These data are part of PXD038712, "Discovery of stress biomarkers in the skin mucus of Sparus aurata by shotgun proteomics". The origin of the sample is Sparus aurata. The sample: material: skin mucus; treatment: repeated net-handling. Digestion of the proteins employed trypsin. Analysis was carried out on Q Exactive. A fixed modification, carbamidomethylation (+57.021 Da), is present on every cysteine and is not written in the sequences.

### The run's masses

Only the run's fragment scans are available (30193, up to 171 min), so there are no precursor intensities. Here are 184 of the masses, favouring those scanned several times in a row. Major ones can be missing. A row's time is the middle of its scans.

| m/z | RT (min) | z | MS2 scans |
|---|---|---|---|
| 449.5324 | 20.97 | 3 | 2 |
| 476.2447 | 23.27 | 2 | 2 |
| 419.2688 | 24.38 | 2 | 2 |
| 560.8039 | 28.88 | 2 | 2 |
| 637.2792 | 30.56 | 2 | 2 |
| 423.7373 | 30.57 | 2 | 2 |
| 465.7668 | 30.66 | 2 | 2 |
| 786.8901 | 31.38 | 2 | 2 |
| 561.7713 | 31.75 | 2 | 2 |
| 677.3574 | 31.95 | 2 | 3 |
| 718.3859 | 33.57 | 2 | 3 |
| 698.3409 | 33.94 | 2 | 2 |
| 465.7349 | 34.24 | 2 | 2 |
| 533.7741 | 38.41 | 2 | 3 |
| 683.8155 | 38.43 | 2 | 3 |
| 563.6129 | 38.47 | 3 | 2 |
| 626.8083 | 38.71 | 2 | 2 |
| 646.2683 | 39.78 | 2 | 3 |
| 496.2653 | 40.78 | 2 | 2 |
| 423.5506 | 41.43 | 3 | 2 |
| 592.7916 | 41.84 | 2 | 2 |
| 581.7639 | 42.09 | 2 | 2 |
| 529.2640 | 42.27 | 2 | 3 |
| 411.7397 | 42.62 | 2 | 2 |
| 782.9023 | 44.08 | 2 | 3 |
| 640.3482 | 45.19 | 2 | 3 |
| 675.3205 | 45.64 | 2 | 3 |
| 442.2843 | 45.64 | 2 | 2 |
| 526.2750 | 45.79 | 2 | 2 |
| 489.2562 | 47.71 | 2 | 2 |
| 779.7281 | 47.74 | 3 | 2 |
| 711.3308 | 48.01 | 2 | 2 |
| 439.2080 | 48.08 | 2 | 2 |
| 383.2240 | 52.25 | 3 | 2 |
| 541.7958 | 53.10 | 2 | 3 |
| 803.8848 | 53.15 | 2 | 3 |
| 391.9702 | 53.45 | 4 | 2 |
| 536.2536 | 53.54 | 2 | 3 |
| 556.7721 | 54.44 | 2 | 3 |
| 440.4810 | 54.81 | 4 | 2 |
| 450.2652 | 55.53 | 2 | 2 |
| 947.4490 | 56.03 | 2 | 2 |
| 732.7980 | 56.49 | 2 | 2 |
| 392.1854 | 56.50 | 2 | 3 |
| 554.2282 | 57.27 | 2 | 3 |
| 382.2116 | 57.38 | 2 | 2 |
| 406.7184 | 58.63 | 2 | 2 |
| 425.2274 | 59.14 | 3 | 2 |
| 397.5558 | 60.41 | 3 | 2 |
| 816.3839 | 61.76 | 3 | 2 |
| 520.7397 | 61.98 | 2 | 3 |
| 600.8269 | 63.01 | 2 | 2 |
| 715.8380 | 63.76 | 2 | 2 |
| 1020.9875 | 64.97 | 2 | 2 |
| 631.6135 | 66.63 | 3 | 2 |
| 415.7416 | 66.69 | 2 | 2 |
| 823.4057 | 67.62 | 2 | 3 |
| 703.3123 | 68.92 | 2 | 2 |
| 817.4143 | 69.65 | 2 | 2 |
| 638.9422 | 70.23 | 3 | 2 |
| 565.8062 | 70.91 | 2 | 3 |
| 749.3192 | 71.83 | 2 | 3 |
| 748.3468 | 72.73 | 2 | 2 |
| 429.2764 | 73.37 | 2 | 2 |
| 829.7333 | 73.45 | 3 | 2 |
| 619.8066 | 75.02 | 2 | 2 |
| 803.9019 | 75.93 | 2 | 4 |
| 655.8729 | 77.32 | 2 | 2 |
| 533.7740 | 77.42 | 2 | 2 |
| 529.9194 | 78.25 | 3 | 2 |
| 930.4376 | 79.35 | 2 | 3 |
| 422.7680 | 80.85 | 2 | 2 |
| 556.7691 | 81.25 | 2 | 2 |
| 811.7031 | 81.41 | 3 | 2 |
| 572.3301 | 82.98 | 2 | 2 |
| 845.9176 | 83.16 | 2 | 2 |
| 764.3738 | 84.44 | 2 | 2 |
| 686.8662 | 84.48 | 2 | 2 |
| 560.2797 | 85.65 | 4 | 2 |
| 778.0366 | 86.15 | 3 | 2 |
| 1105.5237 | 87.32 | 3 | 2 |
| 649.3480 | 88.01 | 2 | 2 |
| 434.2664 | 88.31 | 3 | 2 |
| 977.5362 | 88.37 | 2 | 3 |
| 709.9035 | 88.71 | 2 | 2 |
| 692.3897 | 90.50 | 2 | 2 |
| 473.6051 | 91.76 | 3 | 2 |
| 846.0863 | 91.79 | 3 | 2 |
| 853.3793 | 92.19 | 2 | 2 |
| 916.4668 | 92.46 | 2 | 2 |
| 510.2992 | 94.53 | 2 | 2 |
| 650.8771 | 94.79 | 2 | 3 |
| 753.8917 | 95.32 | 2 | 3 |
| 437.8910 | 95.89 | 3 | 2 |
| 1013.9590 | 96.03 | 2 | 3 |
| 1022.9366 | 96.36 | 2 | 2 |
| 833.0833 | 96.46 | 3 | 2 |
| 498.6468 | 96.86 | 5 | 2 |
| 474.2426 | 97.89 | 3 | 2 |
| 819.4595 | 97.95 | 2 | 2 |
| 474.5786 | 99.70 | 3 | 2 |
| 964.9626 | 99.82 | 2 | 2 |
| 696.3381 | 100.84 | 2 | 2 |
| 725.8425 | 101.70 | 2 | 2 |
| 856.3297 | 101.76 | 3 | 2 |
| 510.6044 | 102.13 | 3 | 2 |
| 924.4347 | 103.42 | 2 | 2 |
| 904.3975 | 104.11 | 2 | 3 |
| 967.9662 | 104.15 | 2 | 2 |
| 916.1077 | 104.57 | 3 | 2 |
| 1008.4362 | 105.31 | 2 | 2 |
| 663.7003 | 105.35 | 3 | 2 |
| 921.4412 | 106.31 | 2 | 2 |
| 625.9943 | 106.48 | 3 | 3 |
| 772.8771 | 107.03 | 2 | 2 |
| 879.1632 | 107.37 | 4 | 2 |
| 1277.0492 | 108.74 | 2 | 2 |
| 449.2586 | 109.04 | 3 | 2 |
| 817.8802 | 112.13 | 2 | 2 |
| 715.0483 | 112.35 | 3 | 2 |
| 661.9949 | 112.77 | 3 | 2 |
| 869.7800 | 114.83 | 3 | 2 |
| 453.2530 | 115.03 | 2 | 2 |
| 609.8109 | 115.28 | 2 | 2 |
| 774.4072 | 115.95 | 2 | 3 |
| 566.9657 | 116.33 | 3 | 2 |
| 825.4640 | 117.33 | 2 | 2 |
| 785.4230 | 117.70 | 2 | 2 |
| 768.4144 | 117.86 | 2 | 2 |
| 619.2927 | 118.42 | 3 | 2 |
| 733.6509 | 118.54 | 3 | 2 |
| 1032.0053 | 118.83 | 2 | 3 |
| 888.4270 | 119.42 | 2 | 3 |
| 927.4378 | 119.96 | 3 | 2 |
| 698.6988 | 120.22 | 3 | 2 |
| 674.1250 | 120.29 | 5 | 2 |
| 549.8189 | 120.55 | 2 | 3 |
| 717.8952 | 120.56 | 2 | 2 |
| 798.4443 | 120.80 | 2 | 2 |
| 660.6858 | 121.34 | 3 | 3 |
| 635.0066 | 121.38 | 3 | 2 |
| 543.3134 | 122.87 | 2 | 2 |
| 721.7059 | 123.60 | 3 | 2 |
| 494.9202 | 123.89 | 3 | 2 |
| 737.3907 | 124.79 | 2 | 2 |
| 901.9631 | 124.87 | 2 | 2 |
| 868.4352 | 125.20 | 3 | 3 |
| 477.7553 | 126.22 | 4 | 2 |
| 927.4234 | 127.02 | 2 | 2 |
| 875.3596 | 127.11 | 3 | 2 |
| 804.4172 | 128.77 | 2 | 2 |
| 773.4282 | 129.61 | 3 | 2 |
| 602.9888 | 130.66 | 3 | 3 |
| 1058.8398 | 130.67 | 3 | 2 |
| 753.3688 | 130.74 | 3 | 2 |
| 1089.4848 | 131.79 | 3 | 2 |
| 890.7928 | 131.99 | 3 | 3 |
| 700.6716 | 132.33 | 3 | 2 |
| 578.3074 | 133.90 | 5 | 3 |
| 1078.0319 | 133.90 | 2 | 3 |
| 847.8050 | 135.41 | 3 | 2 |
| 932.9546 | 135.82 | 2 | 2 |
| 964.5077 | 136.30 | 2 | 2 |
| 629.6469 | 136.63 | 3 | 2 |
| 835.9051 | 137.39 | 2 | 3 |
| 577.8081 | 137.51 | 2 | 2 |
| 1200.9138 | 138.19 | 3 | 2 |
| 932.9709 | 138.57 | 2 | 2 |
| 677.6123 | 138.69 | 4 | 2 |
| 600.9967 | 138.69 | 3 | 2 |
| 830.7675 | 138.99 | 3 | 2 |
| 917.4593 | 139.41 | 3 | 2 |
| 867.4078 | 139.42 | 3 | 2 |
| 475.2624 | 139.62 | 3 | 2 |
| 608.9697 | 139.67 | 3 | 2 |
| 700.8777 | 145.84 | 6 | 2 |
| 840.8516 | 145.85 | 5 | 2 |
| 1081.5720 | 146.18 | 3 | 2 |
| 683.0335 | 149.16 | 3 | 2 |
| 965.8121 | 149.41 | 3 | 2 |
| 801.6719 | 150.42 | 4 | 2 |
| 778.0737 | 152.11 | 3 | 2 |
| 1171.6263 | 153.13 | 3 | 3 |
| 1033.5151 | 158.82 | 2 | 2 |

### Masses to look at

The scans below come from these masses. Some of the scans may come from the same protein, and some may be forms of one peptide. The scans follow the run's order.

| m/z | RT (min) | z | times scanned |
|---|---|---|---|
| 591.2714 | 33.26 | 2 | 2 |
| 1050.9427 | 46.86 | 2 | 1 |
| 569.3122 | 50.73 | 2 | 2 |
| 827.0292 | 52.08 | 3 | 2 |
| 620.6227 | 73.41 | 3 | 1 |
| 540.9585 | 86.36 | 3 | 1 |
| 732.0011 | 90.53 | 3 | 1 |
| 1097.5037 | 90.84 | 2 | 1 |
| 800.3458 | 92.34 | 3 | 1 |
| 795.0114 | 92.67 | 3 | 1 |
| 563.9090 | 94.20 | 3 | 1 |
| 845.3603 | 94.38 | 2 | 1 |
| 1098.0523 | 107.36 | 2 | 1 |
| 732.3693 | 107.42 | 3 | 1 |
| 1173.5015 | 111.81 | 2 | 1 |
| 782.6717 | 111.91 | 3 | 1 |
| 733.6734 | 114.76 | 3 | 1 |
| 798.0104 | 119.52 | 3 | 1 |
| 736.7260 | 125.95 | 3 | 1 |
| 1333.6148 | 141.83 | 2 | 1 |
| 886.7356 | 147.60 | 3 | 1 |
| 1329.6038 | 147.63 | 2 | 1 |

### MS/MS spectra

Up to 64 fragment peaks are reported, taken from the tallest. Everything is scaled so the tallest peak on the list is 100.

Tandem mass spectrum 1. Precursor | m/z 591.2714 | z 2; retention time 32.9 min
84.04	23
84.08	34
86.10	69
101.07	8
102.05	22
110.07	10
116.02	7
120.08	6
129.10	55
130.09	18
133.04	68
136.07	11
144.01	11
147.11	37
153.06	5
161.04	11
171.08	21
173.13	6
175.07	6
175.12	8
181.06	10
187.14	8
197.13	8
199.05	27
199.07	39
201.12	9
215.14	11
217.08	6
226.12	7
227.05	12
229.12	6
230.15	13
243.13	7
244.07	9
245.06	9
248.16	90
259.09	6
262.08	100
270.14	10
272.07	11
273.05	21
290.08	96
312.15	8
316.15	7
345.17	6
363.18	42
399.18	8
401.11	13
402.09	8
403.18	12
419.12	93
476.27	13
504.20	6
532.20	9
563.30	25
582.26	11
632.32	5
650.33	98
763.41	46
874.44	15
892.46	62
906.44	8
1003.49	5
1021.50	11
Ranked matches:
#1 CEEISSIDTK, probability 99%
Peak labels:
immonium E-18 84.04
immonium K-17 84.08
immonium L/I 86.10
immonium E 102.05
y1-18 129.10
y1-17 130.09
a1 133.04
y1 147.11
internal-IS-28 173.13
internal-SS 175.07
internal-DT-18 199.07
internal-IS 201.12
internal-EI-28 215.14
internal-DT 217.08
internal-ID 229.12
y2-18 230.15
internal-EI 243.13
y2 248.16
internal-EE 259.09
a2 262.08
b2-18 272.07
b2 290.08
internal-SID 316.15
y3-18 345.17
y3 363.18
b3-18 401.11
internal-SSID 403.18
b3 419.12
y4 476.27
b4 532.20
y5 563.30
p-18^2 582.26
y6-18 632.32
y6 650.33
y7 763.41
y8-18 874.44
y8 892.46
y9-18 1003.49
y9 1021.50

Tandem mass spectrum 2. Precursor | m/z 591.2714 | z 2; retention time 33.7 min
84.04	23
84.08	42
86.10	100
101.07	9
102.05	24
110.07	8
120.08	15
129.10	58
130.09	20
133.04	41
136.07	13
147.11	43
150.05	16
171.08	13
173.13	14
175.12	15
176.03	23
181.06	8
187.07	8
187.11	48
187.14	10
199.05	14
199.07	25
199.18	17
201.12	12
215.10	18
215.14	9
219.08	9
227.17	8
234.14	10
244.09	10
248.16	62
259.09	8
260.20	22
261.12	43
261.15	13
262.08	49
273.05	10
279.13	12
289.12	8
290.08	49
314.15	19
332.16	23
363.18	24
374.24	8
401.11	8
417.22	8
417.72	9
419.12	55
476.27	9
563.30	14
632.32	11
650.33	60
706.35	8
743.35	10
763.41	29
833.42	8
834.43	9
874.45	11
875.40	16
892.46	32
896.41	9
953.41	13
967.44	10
Same precursor as scan 1. Recurring here: scan 1's y1, y2, y3, y4, y5, y6, y7 and y8.
Ranked matches:
#1 CEEISSIDTK, probability 99%
Peak labels:
immonium E-18 84.04
immonium K-17 84.08
immonium L/I 86.10
immonium E 102.05
y1-18 129.10
y1-17 130.09
a1 133.04
y1 147.11
internal-IS-28 173.13
internal-IS 201.12
y2 248.16
internal-EE 259.09
a2 262.08
b2 290.08
y3 363.18
b3-18 401.11
b3 419.12
y4 476.27
y5 563.30
y6-18 632.32
y6 650.33
y7 763.41
y8-18 874.45
y8 892.46

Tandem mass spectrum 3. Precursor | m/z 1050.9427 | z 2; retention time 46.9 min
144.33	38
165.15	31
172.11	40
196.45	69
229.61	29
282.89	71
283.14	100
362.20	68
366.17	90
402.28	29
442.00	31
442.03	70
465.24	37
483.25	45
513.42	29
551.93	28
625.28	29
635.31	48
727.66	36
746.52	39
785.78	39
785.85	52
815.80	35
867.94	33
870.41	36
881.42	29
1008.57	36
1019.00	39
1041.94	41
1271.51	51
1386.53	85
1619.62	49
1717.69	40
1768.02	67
Ranked matches:
#1 PGQTVTMDCNTCTCISQK, probability 90%
Peak labels:
b3 283.14
y3 362.20
b4-18 366.17
b5-18 465.24
b5 483.25
y5 635.31
p-18^2 1041.94
y10 1271.51
y11 1386.53
y14 1717.69

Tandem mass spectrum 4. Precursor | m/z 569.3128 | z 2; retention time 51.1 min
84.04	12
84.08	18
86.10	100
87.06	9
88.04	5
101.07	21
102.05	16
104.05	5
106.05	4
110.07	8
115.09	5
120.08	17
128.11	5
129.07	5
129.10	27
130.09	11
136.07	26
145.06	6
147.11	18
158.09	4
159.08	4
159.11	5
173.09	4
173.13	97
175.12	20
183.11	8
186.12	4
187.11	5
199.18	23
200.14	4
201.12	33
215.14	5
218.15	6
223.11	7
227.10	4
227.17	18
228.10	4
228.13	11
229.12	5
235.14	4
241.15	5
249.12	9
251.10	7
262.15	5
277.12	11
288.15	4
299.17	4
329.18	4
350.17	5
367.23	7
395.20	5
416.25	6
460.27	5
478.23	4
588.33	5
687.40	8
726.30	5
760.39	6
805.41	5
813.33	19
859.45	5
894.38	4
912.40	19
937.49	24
Ranked matches:
#1 TVSYVQIEAK, probability 99%
Peak labels:
immonium E-18 84.04
immonium K-17 84.08
immonium L/I 86.10
immonium Q 101.07
immonium E 102.05
y1-18 129.10
y1-17 130.09
immonium Y 136.07
y1 147.11
internal-VS-28 159.11
a2 173.13
b2-18 183.11
internal-VS 187.11
y2-18 200.14
b2 201.12
y2 218.15
internal-SY-28 223.11
internal-VQ 228.13
internal-SY 251.10
b3 288.15
y3-18 329.18
internal-VSY 350.17
y4 460.27
internal-SYVQ 478.23
y5 588.33
y6 687.40
y8 937.49
Looks chimeric with: LLVSSEDYGR (2+, m/z 569.79): y1 175.12, b2 227.17, y3 395.20, y6 726.30, y7 813.33, y8 912.40

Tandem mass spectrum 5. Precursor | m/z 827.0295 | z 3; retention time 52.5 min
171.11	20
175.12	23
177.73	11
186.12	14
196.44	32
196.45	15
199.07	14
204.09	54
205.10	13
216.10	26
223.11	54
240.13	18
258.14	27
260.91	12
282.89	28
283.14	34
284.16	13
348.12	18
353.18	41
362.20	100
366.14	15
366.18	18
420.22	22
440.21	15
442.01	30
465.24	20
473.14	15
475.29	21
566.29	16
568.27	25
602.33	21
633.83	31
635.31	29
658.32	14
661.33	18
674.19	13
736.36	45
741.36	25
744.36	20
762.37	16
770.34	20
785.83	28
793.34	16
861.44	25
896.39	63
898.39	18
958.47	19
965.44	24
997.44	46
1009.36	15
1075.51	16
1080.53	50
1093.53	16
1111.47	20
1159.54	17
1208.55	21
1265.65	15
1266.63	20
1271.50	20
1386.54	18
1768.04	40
Against scan 3, the neutral mass is about 378.20 Da heavier. The peaks in common include that scan's y3, y5, y10 and y11. Shifted by that mass: scan 3's b3 to 661.33 (b6 here), b5 to 861.44 (b8 here).
Ranked matches:
#1 SYKPGQTVTMDCNTCTCISQK, probability 99%
Peak labels:
a2 223.11
y2-17 258.14
internal-PGQ 283.14
internal-TMD 348.12
y3 362.20
y4 475.29
y5 635.31
b6 661.33
y6 736.36
b7-18 744.36
b7 762.37
b8 861.44
y7 896.39
y8 997.44
b10-18 1075.51
b10 1093.53
y9 1111.47
b11 1208.55
y10 1271.50
y11 1386.54

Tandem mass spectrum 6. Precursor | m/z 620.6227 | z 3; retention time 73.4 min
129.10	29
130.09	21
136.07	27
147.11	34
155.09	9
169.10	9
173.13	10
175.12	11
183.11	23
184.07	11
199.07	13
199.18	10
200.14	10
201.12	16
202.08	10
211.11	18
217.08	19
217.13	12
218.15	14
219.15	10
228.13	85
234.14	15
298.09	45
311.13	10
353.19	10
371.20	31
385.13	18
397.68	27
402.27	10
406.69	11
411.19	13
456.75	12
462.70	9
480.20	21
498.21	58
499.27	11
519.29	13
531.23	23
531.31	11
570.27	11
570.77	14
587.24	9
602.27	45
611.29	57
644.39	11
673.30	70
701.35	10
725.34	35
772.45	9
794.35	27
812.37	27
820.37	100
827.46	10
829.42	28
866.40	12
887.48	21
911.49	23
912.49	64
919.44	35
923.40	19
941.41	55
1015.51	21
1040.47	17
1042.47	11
Ranked matches:
#1 HCSIINSEVFAACHSK, probability 99%
Peak labels:
y1-18 129.10
y1-17 130.09
y1 147.11
internal-SI-28 173.13
internal-SI-18 183.11
internal-NS-18 184.07
internal-SE-18 199.07
internal-IN-28 200.14
internal-SI 201.12
internal-NS 202.08
internal-SE 217.08
internal-IN 228.13
y2 234.14
b2 298.09
y3-18 353.19
y3 371.20
b3 385.13
b7-18^2 397.68
b7^2 406.69
b4-18 480.20
b4 498.21
y4 531.23
y5 602.27
b5 611.29
y6 673.30
b6 725.34
b7-18 794.35
b7 812.37
y7 820.37
y8 919.44
b8-18 923.40
b8 941.41
b9 1040.47

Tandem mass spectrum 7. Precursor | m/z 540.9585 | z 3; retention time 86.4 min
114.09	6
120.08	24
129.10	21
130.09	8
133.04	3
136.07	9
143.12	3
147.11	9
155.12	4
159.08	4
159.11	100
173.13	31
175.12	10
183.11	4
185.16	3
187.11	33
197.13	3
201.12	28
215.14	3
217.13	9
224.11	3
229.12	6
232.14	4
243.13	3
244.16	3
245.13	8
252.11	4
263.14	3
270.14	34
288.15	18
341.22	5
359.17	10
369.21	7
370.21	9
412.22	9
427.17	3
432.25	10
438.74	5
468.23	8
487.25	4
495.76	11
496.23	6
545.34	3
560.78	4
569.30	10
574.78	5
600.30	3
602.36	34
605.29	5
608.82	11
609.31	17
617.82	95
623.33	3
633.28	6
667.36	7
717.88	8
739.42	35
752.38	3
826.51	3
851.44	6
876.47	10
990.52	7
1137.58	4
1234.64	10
Ranked matches:
#1 SVTVPFNHHGISIGR, probability 99%
Peak labels:
immonium F 120.08
a2 159.11
internal-VT-28 173.13
y1 175.12
internal-VT-18 183.11
b2 187.11
internal-VP 197.13
internal-VT 201.12
internal-PF-28 217.13
internal-NH-28 224.11
y2 232.14
internal-PF 245.13
internal-NH 252.11
b3-18 270.14
b3 288.15
internal-PFN 359.17
b4-18 369.21
y7^2 370.21
y4 432.25
y8^2 438.74
y9-17^2 487.25
y9^2 495.76
internal-PFNH 496.23
y5 545.34
y10-17^2 560.78
y10^2 569.30
y6 602.36
y11-18^2 608.82
y11-17^2 609.31
y11^2 617.82
internal-PFNHH 633.28
y12^2 667.36
y13^2 717.88
y7 739.42
y8 876.47
y9 990.52
y10 1137.58
y11 1234.64

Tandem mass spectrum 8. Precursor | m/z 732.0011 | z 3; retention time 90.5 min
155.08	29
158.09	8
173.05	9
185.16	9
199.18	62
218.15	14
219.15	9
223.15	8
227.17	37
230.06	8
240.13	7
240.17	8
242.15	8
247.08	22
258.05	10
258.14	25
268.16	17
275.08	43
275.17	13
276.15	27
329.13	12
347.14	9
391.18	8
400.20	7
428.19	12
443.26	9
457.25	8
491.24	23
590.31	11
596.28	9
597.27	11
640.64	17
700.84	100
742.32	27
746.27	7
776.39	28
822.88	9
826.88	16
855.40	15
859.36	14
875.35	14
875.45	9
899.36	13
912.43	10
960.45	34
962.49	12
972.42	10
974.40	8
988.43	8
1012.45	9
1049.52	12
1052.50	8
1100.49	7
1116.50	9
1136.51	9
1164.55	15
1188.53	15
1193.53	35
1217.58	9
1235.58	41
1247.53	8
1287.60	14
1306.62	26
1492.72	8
Ranked matches:
#1 NCPGICSVLGGSHISTYDEK, probability 99%
Peak labels:
a2 247.08
b2-17 258.05
y2-18 258.14
internal-PGI 268.16
b2 275.08
y2 276.15
internal-CSV-18 329.13
internal-CSV 347.14
y3 391.18
internal-CPGI 428.19
y11^2 597.27
y18^3 640.64
y6 742.32
y15^2 826.88
y7 855.40
y18^2 960.45
y10 1136.51
y11 1193.53
y12 1306.62
y14 1492.72

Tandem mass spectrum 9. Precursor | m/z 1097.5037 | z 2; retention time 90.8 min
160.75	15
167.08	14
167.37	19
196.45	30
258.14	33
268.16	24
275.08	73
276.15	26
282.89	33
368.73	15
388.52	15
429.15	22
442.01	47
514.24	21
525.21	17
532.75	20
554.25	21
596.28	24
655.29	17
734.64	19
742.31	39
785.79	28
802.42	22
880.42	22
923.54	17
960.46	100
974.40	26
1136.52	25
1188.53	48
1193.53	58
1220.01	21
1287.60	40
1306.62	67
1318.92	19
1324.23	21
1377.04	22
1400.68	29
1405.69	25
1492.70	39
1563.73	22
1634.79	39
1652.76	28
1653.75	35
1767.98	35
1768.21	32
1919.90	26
Same neutral mass as scan 8, in a different charge state and at about the same time. Shared peaks include scan 8's b2, y2, y6, y10, y11, y12, y14 and y18^2.
Ranked matches:
#1 NCPGICSVLGGSHISTYDEK, probability 99%
Peak labels:
y2-18 258.14
internal-PGI 268.16
b2 275.08
y2 276.15
b4 429.15
b5-17 525.21
y4 554.25
y5 655.29
y6 742.31
y18^2 960.46
y10 1136.52
y11 1193.53
y12 1306.62
y13 1405.69
y14 1492.70
y15 1652.76
y18 1919.90

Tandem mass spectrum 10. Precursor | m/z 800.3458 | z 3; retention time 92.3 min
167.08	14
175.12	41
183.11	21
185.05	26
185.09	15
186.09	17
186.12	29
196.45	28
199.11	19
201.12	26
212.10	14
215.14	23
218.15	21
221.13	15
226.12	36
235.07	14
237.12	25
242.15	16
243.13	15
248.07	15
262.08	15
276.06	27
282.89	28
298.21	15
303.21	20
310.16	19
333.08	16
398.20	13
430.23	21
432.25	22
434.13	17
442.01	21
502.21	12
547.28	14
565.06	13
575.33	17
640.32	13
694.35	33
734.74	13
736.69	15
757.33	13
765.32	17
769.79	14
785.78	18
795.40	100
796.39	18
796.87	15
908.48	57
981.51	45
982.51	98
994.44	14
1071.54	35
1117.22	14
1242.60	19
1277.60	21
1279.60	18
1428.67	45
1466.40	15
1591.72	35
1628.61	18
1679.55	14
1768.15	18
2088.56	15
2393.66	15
Ranked matches:
#1 CDGTCTIYGEGNYITFDEKR, probability 99%
Peak labels:
y1 175.12
a2 248.07
b2 276.06
y2 303.21
b3 333.08
y6^2 398.20
y3 432.25
b4 434.13
y4 547.28
y5 694.35
y6 795.40
y7 908.48
y8 1071.54
y10 1242.60
y12 1428.67
y13 1591.72

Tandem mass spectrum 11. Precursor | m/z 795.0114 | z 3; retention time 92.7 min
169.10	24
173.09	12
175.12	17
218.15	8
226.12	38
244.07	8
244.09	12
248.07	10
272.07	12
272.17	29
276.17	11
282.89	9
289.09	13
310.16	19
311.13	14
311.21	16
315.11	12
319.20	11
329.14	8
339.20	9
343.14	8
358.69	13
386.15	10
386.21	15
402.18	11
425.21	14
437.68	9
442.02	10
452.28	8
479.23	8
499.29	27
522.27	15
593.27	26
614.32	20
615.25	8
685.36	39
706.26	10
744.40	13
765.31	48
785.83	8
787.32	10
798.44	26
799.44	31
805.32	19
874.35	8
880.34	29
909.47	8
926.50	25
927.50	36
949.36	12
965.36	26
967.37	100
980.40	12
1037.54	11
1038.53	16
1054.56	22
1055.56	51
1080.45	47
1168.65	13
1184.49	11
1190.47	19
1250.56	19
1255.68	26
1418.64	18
Ranked matches:
#1 QCISGCVCPAGLLSDGN[Deamidated]GGCTAK, probability 98%
Peak labels:
y2 218.15
internal-PAG 226.12
b2-17 272.07
b2 289.09
y3 319.20
internal-PAGL 339.20
internal-CPAG 386.15
b3 402.18
internal-PAGLL 452.28
y4 479.23
y6 593.27
b6 706.26
y8 765.31
b7-18 787.32
b7 805.32
y9 880.34
y10-18 949.36
b8 965.36
y10 967.37
y11 1080.45
b11 1190.47
y13 1250.56
y15 1418.64

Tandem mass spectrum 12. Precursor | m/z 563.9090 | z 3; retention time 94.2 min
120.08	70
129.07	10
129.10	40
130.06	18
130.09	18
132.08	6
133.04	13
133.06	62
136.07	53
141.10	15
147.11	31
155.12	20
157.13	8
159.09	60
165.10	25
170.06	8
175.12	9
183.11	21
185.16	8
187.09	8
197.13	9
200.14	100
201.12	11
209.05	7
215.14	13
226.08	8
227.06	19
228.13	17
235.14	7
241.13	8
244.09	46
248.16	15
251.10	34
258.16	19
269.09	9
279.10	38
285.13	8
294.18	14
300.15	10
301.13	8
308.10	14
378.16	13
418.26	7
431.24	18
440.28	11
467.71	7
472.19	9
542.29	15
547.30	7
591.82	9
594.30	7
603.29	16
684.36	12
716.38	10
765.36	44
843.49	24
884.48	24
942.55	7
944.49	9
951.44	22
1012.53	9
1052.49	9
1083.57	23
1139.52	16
Ranked matches:
#1 DQFCSTWGNYHFK, probability 99%
Peak labels:
immonium F 120.08
y1-18 129.10
y1-17 130.09
immonium C(cam) 133.04
immonium Y 136.07
y1 147.11
immonium W 159.09
b2-18 226.08
b2-17 227.06
b2 244.09
y2 294.18
y3 431.24
y7-17^2 467.71
internal-GNYH 472.19
y4 594.30
y6 765.36
y7 951.44
y8 1052.49
y9 1139.52
Looks chimeric with: NIDYVAQSIHEAVTK (3+, m/z 563.29): b2 228.13, y2 248.16, y4 418.26, y5 547.30, y6 684.36, y8 884.48, y9 1012.53, y10 1083.57

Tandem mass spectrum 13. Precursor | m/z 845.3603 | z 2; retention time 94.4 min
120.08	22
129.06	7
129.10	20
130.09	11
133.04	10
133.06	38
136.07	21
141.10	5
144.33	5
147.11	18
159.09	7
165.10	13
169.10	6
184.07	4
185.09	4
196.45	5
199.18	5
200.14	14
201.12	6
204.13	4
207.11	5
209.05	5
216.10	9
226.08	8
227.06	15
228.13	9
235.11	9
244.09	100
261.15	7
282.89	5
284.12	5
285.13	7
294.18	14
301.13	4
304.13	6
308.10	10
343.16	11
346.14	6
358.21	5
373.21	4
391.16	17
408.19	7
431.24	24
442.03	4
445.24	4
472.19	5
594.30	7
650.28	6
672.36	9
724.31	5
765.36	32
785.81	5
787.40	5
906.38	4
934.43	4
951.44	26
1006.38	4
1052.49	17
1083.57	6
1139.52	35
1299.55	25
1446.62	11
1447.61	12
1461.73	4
Same neutral mass as scan 12, in a different charge state and at about the same time. Shared peaks include scan 12's y1, y2, y3, y4, y6, y7, y8 and y9.
Ranked matches:
#1 DQFCSTWGNYHFK, probability 99%
Peak labels:
immonium F 120.08
y1-18 129.10
y1-17 130.09
immonium C(cam) 133.04
immonium Y 136.07
y1 147.11
immonium W 159.09
a2 216.10
b2-18 226.08
b2-17 227.06
b2 244.09
internal-HF 285.13
y2 294.18
internal-YH 301.13
internal-FC 308.10
b3 391.16
y3 431.24
internal-GNYH 472.19
y4 594.30
y10^2 650.28
y6 765.36
y7 951.44
y8 1052.49
y9 1139.52
y10 1299.55
y11 1446.62
y11+i 1447.61

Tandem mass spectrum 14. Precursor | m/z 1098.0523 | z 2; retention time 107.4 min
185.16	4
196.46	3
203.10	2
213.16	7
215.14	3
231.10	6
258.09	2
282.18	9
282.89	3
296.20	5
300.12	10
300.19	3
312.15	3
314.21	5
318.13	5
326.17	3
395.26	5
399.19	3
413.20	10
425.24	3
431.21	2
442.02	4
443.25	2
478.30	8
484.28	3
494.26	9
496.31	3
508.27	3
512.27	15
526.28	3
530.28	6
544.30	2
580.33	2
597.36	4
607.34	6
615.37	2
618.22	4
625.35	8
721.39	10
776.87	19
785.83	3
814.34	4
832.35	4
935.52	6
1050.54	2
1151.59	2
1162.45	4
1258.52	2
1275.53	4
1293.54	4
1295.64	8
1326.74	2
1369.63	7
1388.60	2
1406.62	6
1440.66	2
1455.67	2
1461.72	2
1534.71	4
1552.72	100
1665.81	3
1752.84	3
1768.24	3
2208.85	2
Ranked matches:
#1 VLTESIPCGSTDTICSTIIK, probability 99%
Peak labels:
a2 185.16
internal-TE-28 203.10
b2 213.16
internal-LT 215.14
internal-TE 231.10
internal-PC 258.09
b3-18 296.20
internal-TES-18 300.12
b3 314.21
internal-TES 318.13
b4-18 425.24
internal-LTES 431.21
b4 443.25
b5-18 512.27
b5 530.28
internal-PCGSTD 618.22
b6-18 625.35
y6 721.39
y14^2 776.87
y8 935.52
y9 1050.54
y10 1151.59
y12 1295.64
y13 1455.67
y14-18 1534.71
y14 1552.72
y15 1665.81
y16 1752.84

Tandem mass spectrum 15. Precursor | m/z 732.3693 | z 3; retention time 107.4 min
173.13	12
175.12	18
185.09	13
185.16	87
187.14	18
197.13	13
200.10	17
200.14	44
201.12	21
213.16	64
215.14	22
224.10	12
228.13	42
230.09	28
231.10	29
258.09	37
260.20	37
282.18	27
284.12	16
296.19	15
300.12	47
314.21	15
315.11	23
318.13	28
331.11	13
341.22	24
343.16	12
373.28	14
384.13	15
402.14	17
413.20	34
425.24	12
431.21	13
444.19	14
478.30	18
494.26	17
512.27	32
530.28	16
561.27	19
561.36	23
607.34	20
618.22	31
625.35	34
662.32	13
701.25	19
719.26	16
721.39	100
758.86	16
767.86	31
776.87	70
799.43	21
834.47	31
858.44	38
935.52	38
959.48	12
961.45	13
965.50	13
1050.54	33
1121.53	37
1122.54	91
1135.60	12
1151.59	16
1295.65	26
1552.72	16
The same neutral mass as scan 14, in a different charge state and at about the same time. Shared peaks include that scan's b5, y6, y8, y9, y10, y12, y14 and y14^2.
Ranked matches:
#1 VLTESIPCGSTDTICSTIIK, probability 99%
Peak labels:
internal-SI-28 173.13
a2 185.16
y3^2 187.14
internal-LT-18 197.13
internal-SI 201.12
b2 213.16
internal-LT 215.14
internal-PC-28 230.09
internal-TE 231.10
internal-PC 258.09
y2 260.20
b3-18 296.19
internal-TES-18 300.12
b3 314.21
internal-PCG 315.11
internal-TES 318.13
y3 373.28
internal-PCGS 402.14
b4-18 425.24
internal-LTES 431.21
b5-18 512.27
b5 530.28
y5 561.36
internal-PCGSTD 618.22
b6-18 625.35
y6 721.39
y14-18^2 767.86
y14^2 776.87
y7 834.47
y8 935.52
y9 1050.54
y10 1151.59
y12 1295.65
y14 1552.72

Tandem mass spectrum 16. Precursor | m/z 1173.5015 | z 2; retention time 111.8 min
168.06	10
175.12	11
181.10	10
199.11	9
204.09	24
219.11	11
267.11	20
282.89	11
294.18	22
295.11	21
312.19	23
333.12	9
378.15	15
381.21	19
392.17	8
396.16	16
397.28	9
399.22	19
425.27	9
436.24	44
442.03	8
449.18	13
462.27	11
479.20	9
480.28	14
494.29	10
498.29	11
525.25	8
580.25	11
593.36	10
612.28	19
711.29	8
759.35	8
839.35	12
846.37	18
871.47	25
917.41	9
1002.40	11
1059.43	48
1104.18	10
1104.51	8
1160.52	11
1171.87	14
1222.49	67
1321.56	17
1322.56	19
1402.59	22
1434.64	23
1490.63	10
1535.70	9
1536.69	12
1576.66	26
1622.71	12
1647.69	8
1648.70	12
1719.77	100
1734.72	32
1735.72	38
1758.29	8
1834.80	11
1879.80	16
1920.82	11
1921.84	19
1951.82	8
Ranked matches:
#1 YMTACPSTLVYGYQMTSCGR, probability 99%
Peak labels:
y1 175.12
a2 267.11
b2 295.11
internal-TAC 333.12
b3-18 378.15
y3 392.17
b3 396.16
internal-PSTL 399.22
b4-18 449.18
y4 479.20
internal-PSTLV 498.29
y5 580.25
y6 711.29
y13-18^2 759.35
y7 839.35
y8 1002.40
y9 1059.43
y10 1222.49
y11 1321.56
y11+i 1322.56
y12 1434.64
y13 1535.70
y13+i 1536.69
y14 1622.71
y15 1719.77
y16 1879.80

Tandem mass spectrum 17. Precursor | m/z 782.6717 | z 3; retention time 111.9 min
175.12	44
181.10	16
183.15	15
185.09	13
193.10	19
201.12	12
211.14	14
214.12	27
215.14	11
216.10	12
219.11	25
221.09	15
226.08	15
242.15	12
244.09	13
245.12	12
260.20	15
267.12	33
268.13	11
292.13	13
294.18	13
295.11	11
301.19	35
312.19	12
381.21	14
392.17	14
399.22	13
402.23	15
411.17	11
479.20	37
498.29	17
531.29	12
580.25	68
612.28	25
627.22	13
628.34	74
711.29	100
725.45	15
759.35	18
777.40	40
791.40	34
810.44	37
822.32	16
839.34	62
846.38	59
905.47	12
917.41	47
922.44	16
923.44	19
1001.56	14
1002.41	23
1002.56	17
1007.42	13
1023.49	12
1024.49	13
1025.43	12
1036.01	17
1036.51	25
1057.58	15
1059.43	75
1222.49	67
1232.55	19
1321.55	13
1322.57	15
The same neutral mass as scan 16, at another charge and at about the same time. Shared peaks include scan 16's y4, y5, y6, y7, y8, y9, y10 and y11.
Ranked matches:
#1 YMTACPSTLVYGYQMTSCGR, probability 99%
Peak labels:
y1 175.12
internal-PS 185.09
internal-YG-28 193.10
internal-TL 215.14
internal-YG 221.09
a2 267.12
internal-YQ 292.13
b2 295.11
y3 392.17
internal-PSTL 399.22
y7-18^2 411.17
y4 479.20
internal-PSTLV 498.29
y5 580.25
b5 627.22
y6 711.29
y13-18^2 759.35
y7-17 822.32
y7 839.34
y8 1002.41
b9-18 1007.42
b9 1025.43
y9 1059.43
y10 1222.49
y11 1321.55

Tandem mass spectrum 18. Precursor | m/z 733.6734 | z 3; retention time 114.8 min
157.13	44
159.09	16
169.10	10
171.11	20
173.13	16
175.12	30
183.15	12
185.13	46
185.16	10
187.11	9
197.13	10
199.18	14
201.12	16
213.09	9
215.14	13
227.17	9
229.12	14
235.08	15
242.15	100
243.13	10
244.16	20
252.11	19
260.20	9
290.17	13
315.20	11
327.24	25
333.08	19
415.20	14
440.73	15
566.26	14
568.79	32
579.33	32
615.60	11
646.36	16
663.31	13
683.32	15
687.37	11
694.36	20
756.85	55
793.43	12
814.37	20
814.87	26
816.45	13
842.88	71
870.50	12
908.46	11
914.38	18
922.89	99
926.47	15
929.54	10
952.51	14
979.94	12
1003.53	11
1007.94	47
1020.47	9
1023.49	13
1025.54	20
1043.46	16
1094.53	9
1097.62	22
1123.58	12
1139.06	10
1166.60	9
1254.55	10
Ranked matches:
#1 LAGLCGDFNDVEVDDFRTR, probability 99%
Peak labels:
a2 157.13
internal-GL 171.11
y1 175.12
b2 185.13
internal-VE-28 201.12
internal-VE 229.12
b3 242.15
y4^2 290.17
internal-CGD 333.08
y9^2 568.79
y4 579.33
y11^2 683.32
y5 694.36
y12^2 756.85
y13^2 814.37
y13^2+i 814.87
y14^2 842.88
y7 908.46
y15-17^2 914.38
y15^2 922.89
y17^2 1007.94
y8-17 1020.47
y18^2 1043.46
Looks chimeric with: VNCADDFPNLFR (2+, m/z 734.33): y5 646.36, y6 793.43, y8 1023.49, y10 1254.55

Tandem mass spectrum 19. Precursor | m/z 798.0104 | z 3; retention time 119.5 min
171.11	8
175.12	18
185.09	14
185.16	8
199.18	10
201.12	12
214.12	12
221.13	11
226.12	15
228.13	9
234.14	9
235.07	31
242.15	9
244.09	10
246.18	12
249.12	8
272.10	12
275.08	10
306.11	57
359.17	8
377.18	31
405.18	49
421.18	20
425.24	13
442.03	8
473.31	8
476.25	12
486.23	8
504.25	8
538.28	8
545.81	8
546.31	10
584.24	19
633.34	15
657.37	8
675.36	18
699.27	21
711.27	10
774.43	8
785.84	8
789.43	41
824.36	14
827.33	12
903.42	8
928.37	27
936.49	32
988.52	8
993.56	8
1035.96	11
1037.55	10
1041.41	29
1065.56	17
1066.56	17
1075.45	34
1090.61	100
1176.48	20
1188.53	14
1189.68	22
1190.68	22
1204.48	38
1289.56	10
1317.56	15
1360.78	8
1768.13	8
Ranked matches:
#1 RFSFNGDCGYIFTQDYCGGK, probability 99%
Peak labels:
internal-CGG 275.08
internal-FTQ-18 359.17
internal-FTQ 377.18
y4 421.18
b4 538.28
y5 584.24
y6 699.27
b7 824.36
y7 827.33
y8 928.37
b9 1041.41
y9 1075.45
a10 1176.48
y10 1188.53
b10 1204.48
a11 1289.56
b11 1317.56
Looks chimeric with: SM[Oxidation]AVVPPISLSTTFK (2+, m/z 797.43): b2 235.07, b3 306.11, b4 405.18, b5 504.25, y9 993.56, y10 1090.61, y11 1189.68

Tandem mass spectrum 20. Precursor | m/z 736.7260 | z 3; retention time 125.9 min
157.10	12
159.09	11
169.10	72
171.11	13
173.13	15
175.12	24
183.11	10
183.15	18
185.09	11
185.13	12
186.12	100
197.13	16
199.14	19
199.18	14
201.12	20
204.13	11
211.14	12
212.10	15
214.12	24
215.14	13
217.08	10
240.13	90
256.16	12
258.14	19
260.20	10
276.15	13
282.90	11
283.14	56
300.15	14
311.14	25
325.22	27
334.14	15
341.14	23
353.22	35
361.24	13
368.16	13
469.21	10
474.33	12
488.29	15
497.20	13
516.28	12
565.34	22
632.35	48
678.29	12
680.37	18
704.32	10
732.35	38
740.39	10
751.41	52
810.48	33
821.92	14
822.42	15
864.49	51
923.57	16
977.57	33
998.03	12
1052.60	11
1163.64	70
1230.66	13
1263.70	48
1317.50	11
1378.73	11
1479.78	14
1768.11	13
Ranked matches:
#1 NVPAALYTDPNEIAQHLTLK, probability 99%
Peak labels:
a2 186.12
b2 214.12
internal-PAA 240.13
internal-AAL 256.16
y2 260.20
internal-PNE 341.14
internal-PAAL 353.22
y3 361.24
y4 474.33
internal-PAALY 516.28
y11^2 632.35
y13^2 740.39
y7 810.48
y14^2 821.92
y14^2+i 822.42
y8 923.57
y18^2 998.03
y9 1052.60
y11 1263.70
y12 1378.73
y13 1479.78

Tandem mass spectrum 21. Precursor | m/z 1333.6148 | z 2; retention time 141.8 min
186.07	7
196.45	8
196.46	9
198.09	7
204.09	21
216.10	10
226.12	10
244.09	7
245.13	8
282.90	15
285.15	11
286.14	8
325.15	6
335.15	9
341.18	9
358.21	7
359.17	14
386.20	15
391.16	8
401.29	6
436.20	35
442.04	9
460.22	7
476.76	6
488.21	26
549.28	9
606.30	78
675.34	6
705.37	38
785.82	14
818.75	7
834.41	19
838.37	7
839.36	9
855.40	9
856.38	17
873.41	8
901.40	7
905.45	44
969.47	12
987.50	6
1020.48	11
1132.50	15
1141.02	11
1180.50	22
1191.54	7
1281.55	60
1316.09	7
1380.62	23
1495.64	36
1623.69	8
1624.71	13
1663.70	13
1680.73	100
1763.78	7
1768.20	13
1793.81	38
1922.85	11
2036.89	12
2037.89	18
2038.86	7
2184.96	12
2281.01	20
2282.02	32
Ranked matches:
#1 GLNTPFNELGQN[Deamidated]VTCDAEVGLTCR, probability 99%
Peak labels:
internal-NT-18 198.09
internal-NT 216.10
internal-NE 244.09
internal-PF 245.13
b3 285.15
internal-EVG 286.14
y2 335.15
a4 358.21
internal-PFN 359.17
b4 386.20
internal-FNE 391.16
y3 436.20
internal-NTPF 460.22
internal-PFNE 488.21
y4 549.28
y5 606.30
y6 705.37
y7 834.41
b8-18 855.40
b8-17 856.38
b8 873.41
y8 905.45
b9-17 969.47
y9 1020.48
y20-17^2 1132.50
y20^2 1141.02
y10 1180.50
y21^2 1191.54
y11 1281.55
y12 1380.62
y13 1495.64
y14 1623.69
y14+i 1624.71
y15-17 1663.70
y15 1680.73
y16 1793.81
y17 1922.85
y18 2036.89
y18+i 2037.89
y20 2281.01
y20+i 2282.02

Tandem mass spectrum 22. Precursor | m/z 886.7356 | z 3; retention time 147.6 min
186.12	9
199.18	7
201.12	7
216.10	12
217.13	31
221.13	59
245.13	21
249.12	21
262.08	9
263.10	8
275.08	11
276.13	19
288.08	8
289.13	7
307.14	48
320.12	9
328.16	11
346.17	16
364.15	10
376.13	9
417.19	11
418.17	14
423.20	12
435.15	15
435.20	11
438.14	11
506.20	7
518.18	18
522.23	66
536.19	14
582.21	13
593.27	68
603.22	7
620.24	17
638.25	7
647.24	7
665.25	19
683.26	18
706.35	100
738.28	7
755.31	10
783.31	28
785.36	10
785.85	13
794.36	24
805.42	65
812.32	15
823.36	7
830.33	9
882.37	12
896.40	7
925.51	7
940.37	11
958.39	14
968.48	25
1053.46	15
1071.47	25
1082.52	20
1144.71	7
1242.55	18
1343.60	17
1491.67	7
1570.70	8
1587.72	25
Ranked matches:
#1 TFDGDFFQLPFTCNYVLASQCK, probability 99%
Peak labels:
internal-SQ 216.10
internal-PF-28 217.13
a2 221.13
internal-PF 245.13
b2 249.12
internal-TC 262.08
internal-FD 263.10
internal-CN 275.08
internal-FQ 276.13
internal-DGD 288.08
y2-18 289.13
y2 307.14
internal-FDG 320.12
internal-PFT-18 328.16
internal-PFT 346.17
b3 364.15
internal-TCN 376.13
y3-18 417.19
y3-17 418.17
internal-FFQ 423.20
internal-FDGD 435.15
y3 435.20
internal-CNY 438.14
internal-PFTC 506.20
b5-18 518.18
y4 522.23
b5 536.19
y5 593.27
internal-PFTCN 620.24
b6-18 665.25
b6 683.26
y6 706.35
internal-PFTCNY 783.31
y13-18^2 785.36
y13-17^2 785.85
y13^2 794.36
y7 805.42
b7-18 812.32
b7 830.33
b8-18 940.37
b8 958.39
y8 968.48
b9-18 1053.46
b9 1071.47
y9 1082.52
y10 1242.55
y11 1343.60
y13-17 1570.70
y13 1587.72

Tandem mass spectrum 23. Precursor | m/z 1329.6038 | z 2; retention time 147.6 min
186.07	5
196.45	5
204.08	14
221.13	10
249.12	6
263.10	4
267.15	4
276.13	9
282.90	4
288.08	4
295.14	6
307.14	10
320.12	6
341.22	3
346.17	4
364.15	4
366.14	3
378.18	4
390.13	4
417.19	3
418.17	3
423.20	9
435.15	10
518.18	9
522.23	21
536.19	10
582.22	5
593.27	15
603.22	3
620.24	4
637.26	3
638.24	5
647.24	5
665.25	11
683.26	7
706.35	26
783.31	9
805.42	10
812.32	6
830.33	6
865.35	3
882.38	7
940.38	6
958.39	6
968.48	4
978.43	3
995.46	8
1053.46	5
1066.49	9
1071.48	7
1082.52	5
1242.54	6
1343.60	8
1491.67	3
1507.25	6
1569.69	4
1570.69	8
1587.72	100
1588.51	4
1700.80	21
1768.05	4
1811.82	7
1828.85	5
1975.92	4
The same neutral mass as scan 22, in a different charge state and at about the same time. Shared peaks include that scan's y5, y6, y7, y8, y9, y10, y11 and y13.
Ranked matches:
#1 TFDGDFFQLPFTCNYVLASQCK, probability 99%
Peak labels:
a2 221.13
b2 249.12
internal-FD 263.10
internal-FF-28 267.15
internal-FQ 276.13
internal-DGD 288.08
internal-FF 295.14
y2 307.14
internal-FDG 320.12
internal-PFT 346.17
b3 364.15
y3-18 417.19
y3-17 418.17
internal-FFQ 423.20
internal-FDGD 435.15
b5-18 518.18
y4 522.23
b5 536.19
y5 593.27
internal-PFTCN 620.24
b6-18 665.25
b6 683.26
y6 706.35
internal-PFTCNY 783.31
y7 805.42
b7-18 812.32
b7 830.33
b8-18 940.38
b8 958.39
y8 968.48
b9-18 1053.46
b9 1071.48
y9 1082.52
y10 1242.54
y11 1343.60
y13-18 1569.69
y13-17 1570.69
y13 1587.72
y14 1700.80
y15-17 1811.82
y15 1828.85
y16 1975.92

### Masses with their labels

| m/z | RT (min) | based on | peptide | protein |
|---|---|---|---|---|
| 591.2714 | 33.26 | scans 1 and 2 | CEEISSIDTK | VWFD domain-containing protein (A0A671WTC0) |
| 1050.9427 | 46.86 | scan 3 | PGQTVTMDCNTCTCISQK | VWFD domain-containing protein (A0A671WTC0) |
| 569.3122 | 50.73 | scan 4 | TVSYVQIEAK | VWFD domain-containing protein (A0A671WTC0) |
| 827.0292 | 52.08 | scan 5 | SYKPGQTVTMDCNTCTCISQK | VWFD domain-containing protein (A0A671WTC0) |
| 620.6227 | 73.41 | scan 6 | HCSIINSEVFAACHSK | VWFD domain-containing protein (A0A671WTC0) |
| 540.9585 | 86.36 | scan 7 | SVTVPFNHHGISIGR | VWFD domain-containing protein (A0A671WTC0) |
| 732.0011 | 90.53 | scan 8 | NCPGICSVLGGSHISTYDEK | VWFD domain-containing protein (A0A671WTC0) |
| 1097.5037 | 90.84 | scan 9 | NCPGICSVLGGSHISTYDEK | VWFD domain-containing protein (A0A671WTC0) |
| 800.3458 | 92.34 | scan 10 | CDGTCTIYGEGNYITFDEKR | VWFD domain-containing protein (A0A671WTC0) |
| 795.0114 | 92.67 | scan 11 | QCISGCVCPAGLLSDGN[Deamidated]GGCTAK | VWFD domain-containing protein (A0A671WTC0) |
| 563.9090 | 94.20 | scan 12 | DQFCSTWGNYHFK | VWFD domain-containing protein (A0A671WTC0) |
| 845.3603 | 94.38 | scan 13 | DQFCSTWGNYHFK | VWFD domain-containing protein (A0A671WTC0) |
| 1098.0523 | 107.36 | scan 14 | VLTESIPCGSTDTICSTIIK | VWFD domain-containing protein (A0A671WTC0) |
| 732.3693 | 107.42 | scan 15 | VLTESIPCGSTDTICSTIIK | VWFD domain-containing protein (A0A671WTC0) |
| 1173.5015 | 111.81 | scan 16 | YMTACPSTLVYGYQMTSCGR | VWFD domain-containing protein (A0A671WTC0) |
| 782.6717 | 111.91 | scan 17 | YMTACPSTLVYGYQMTSCGR | VWFD domain-containing protein (A0A671WTC0) |
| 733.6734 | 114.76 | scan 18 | LAGLCGDFNDVEVDDFRTR | VWFD domain-containing protein (A0A671WTC0) |
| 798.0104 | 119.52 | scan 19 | RFSFNGDCGYIFTQDYCGGK | VWFD domain-containing protein (A0A671WTC0) |
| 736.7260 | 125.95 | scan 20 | NVPAALYTDPNEIAQHLTLK | TIPRL |
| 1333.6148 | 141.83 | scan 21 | GLNTPFNELGQN[Deamidated]VTCDAEVGLTCR | VWFD domain-containing protein (A0A671WTC0) |
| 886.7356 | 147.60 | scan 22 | TFDGDFFQLPFTCNYVLASQCK | VWFD domain-containing protein (A0A671WTC0) |
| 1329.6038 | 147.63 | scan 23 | TFDGDFFQLPFTCNYVLASQCK | VWFD domain-containing protein (A0A671WTC0) |

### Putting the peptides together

- Scans 1, 2, 3, 4, 5, 6, 7, 8, 9, 10, 11, 12, 13, 14, 15, 16, 17, 18, 19, 21, 22 and 23: 16 peptides of VWFD domain-containing protein (A0A671WTC0). These scans cover residues 1-35, 81-105, 171-180, 357-376, 489-507, 622-641, 759-781, 792-812, 820-858, 865-884, 1013-1028 and 1277-1300 of its 1322 residues.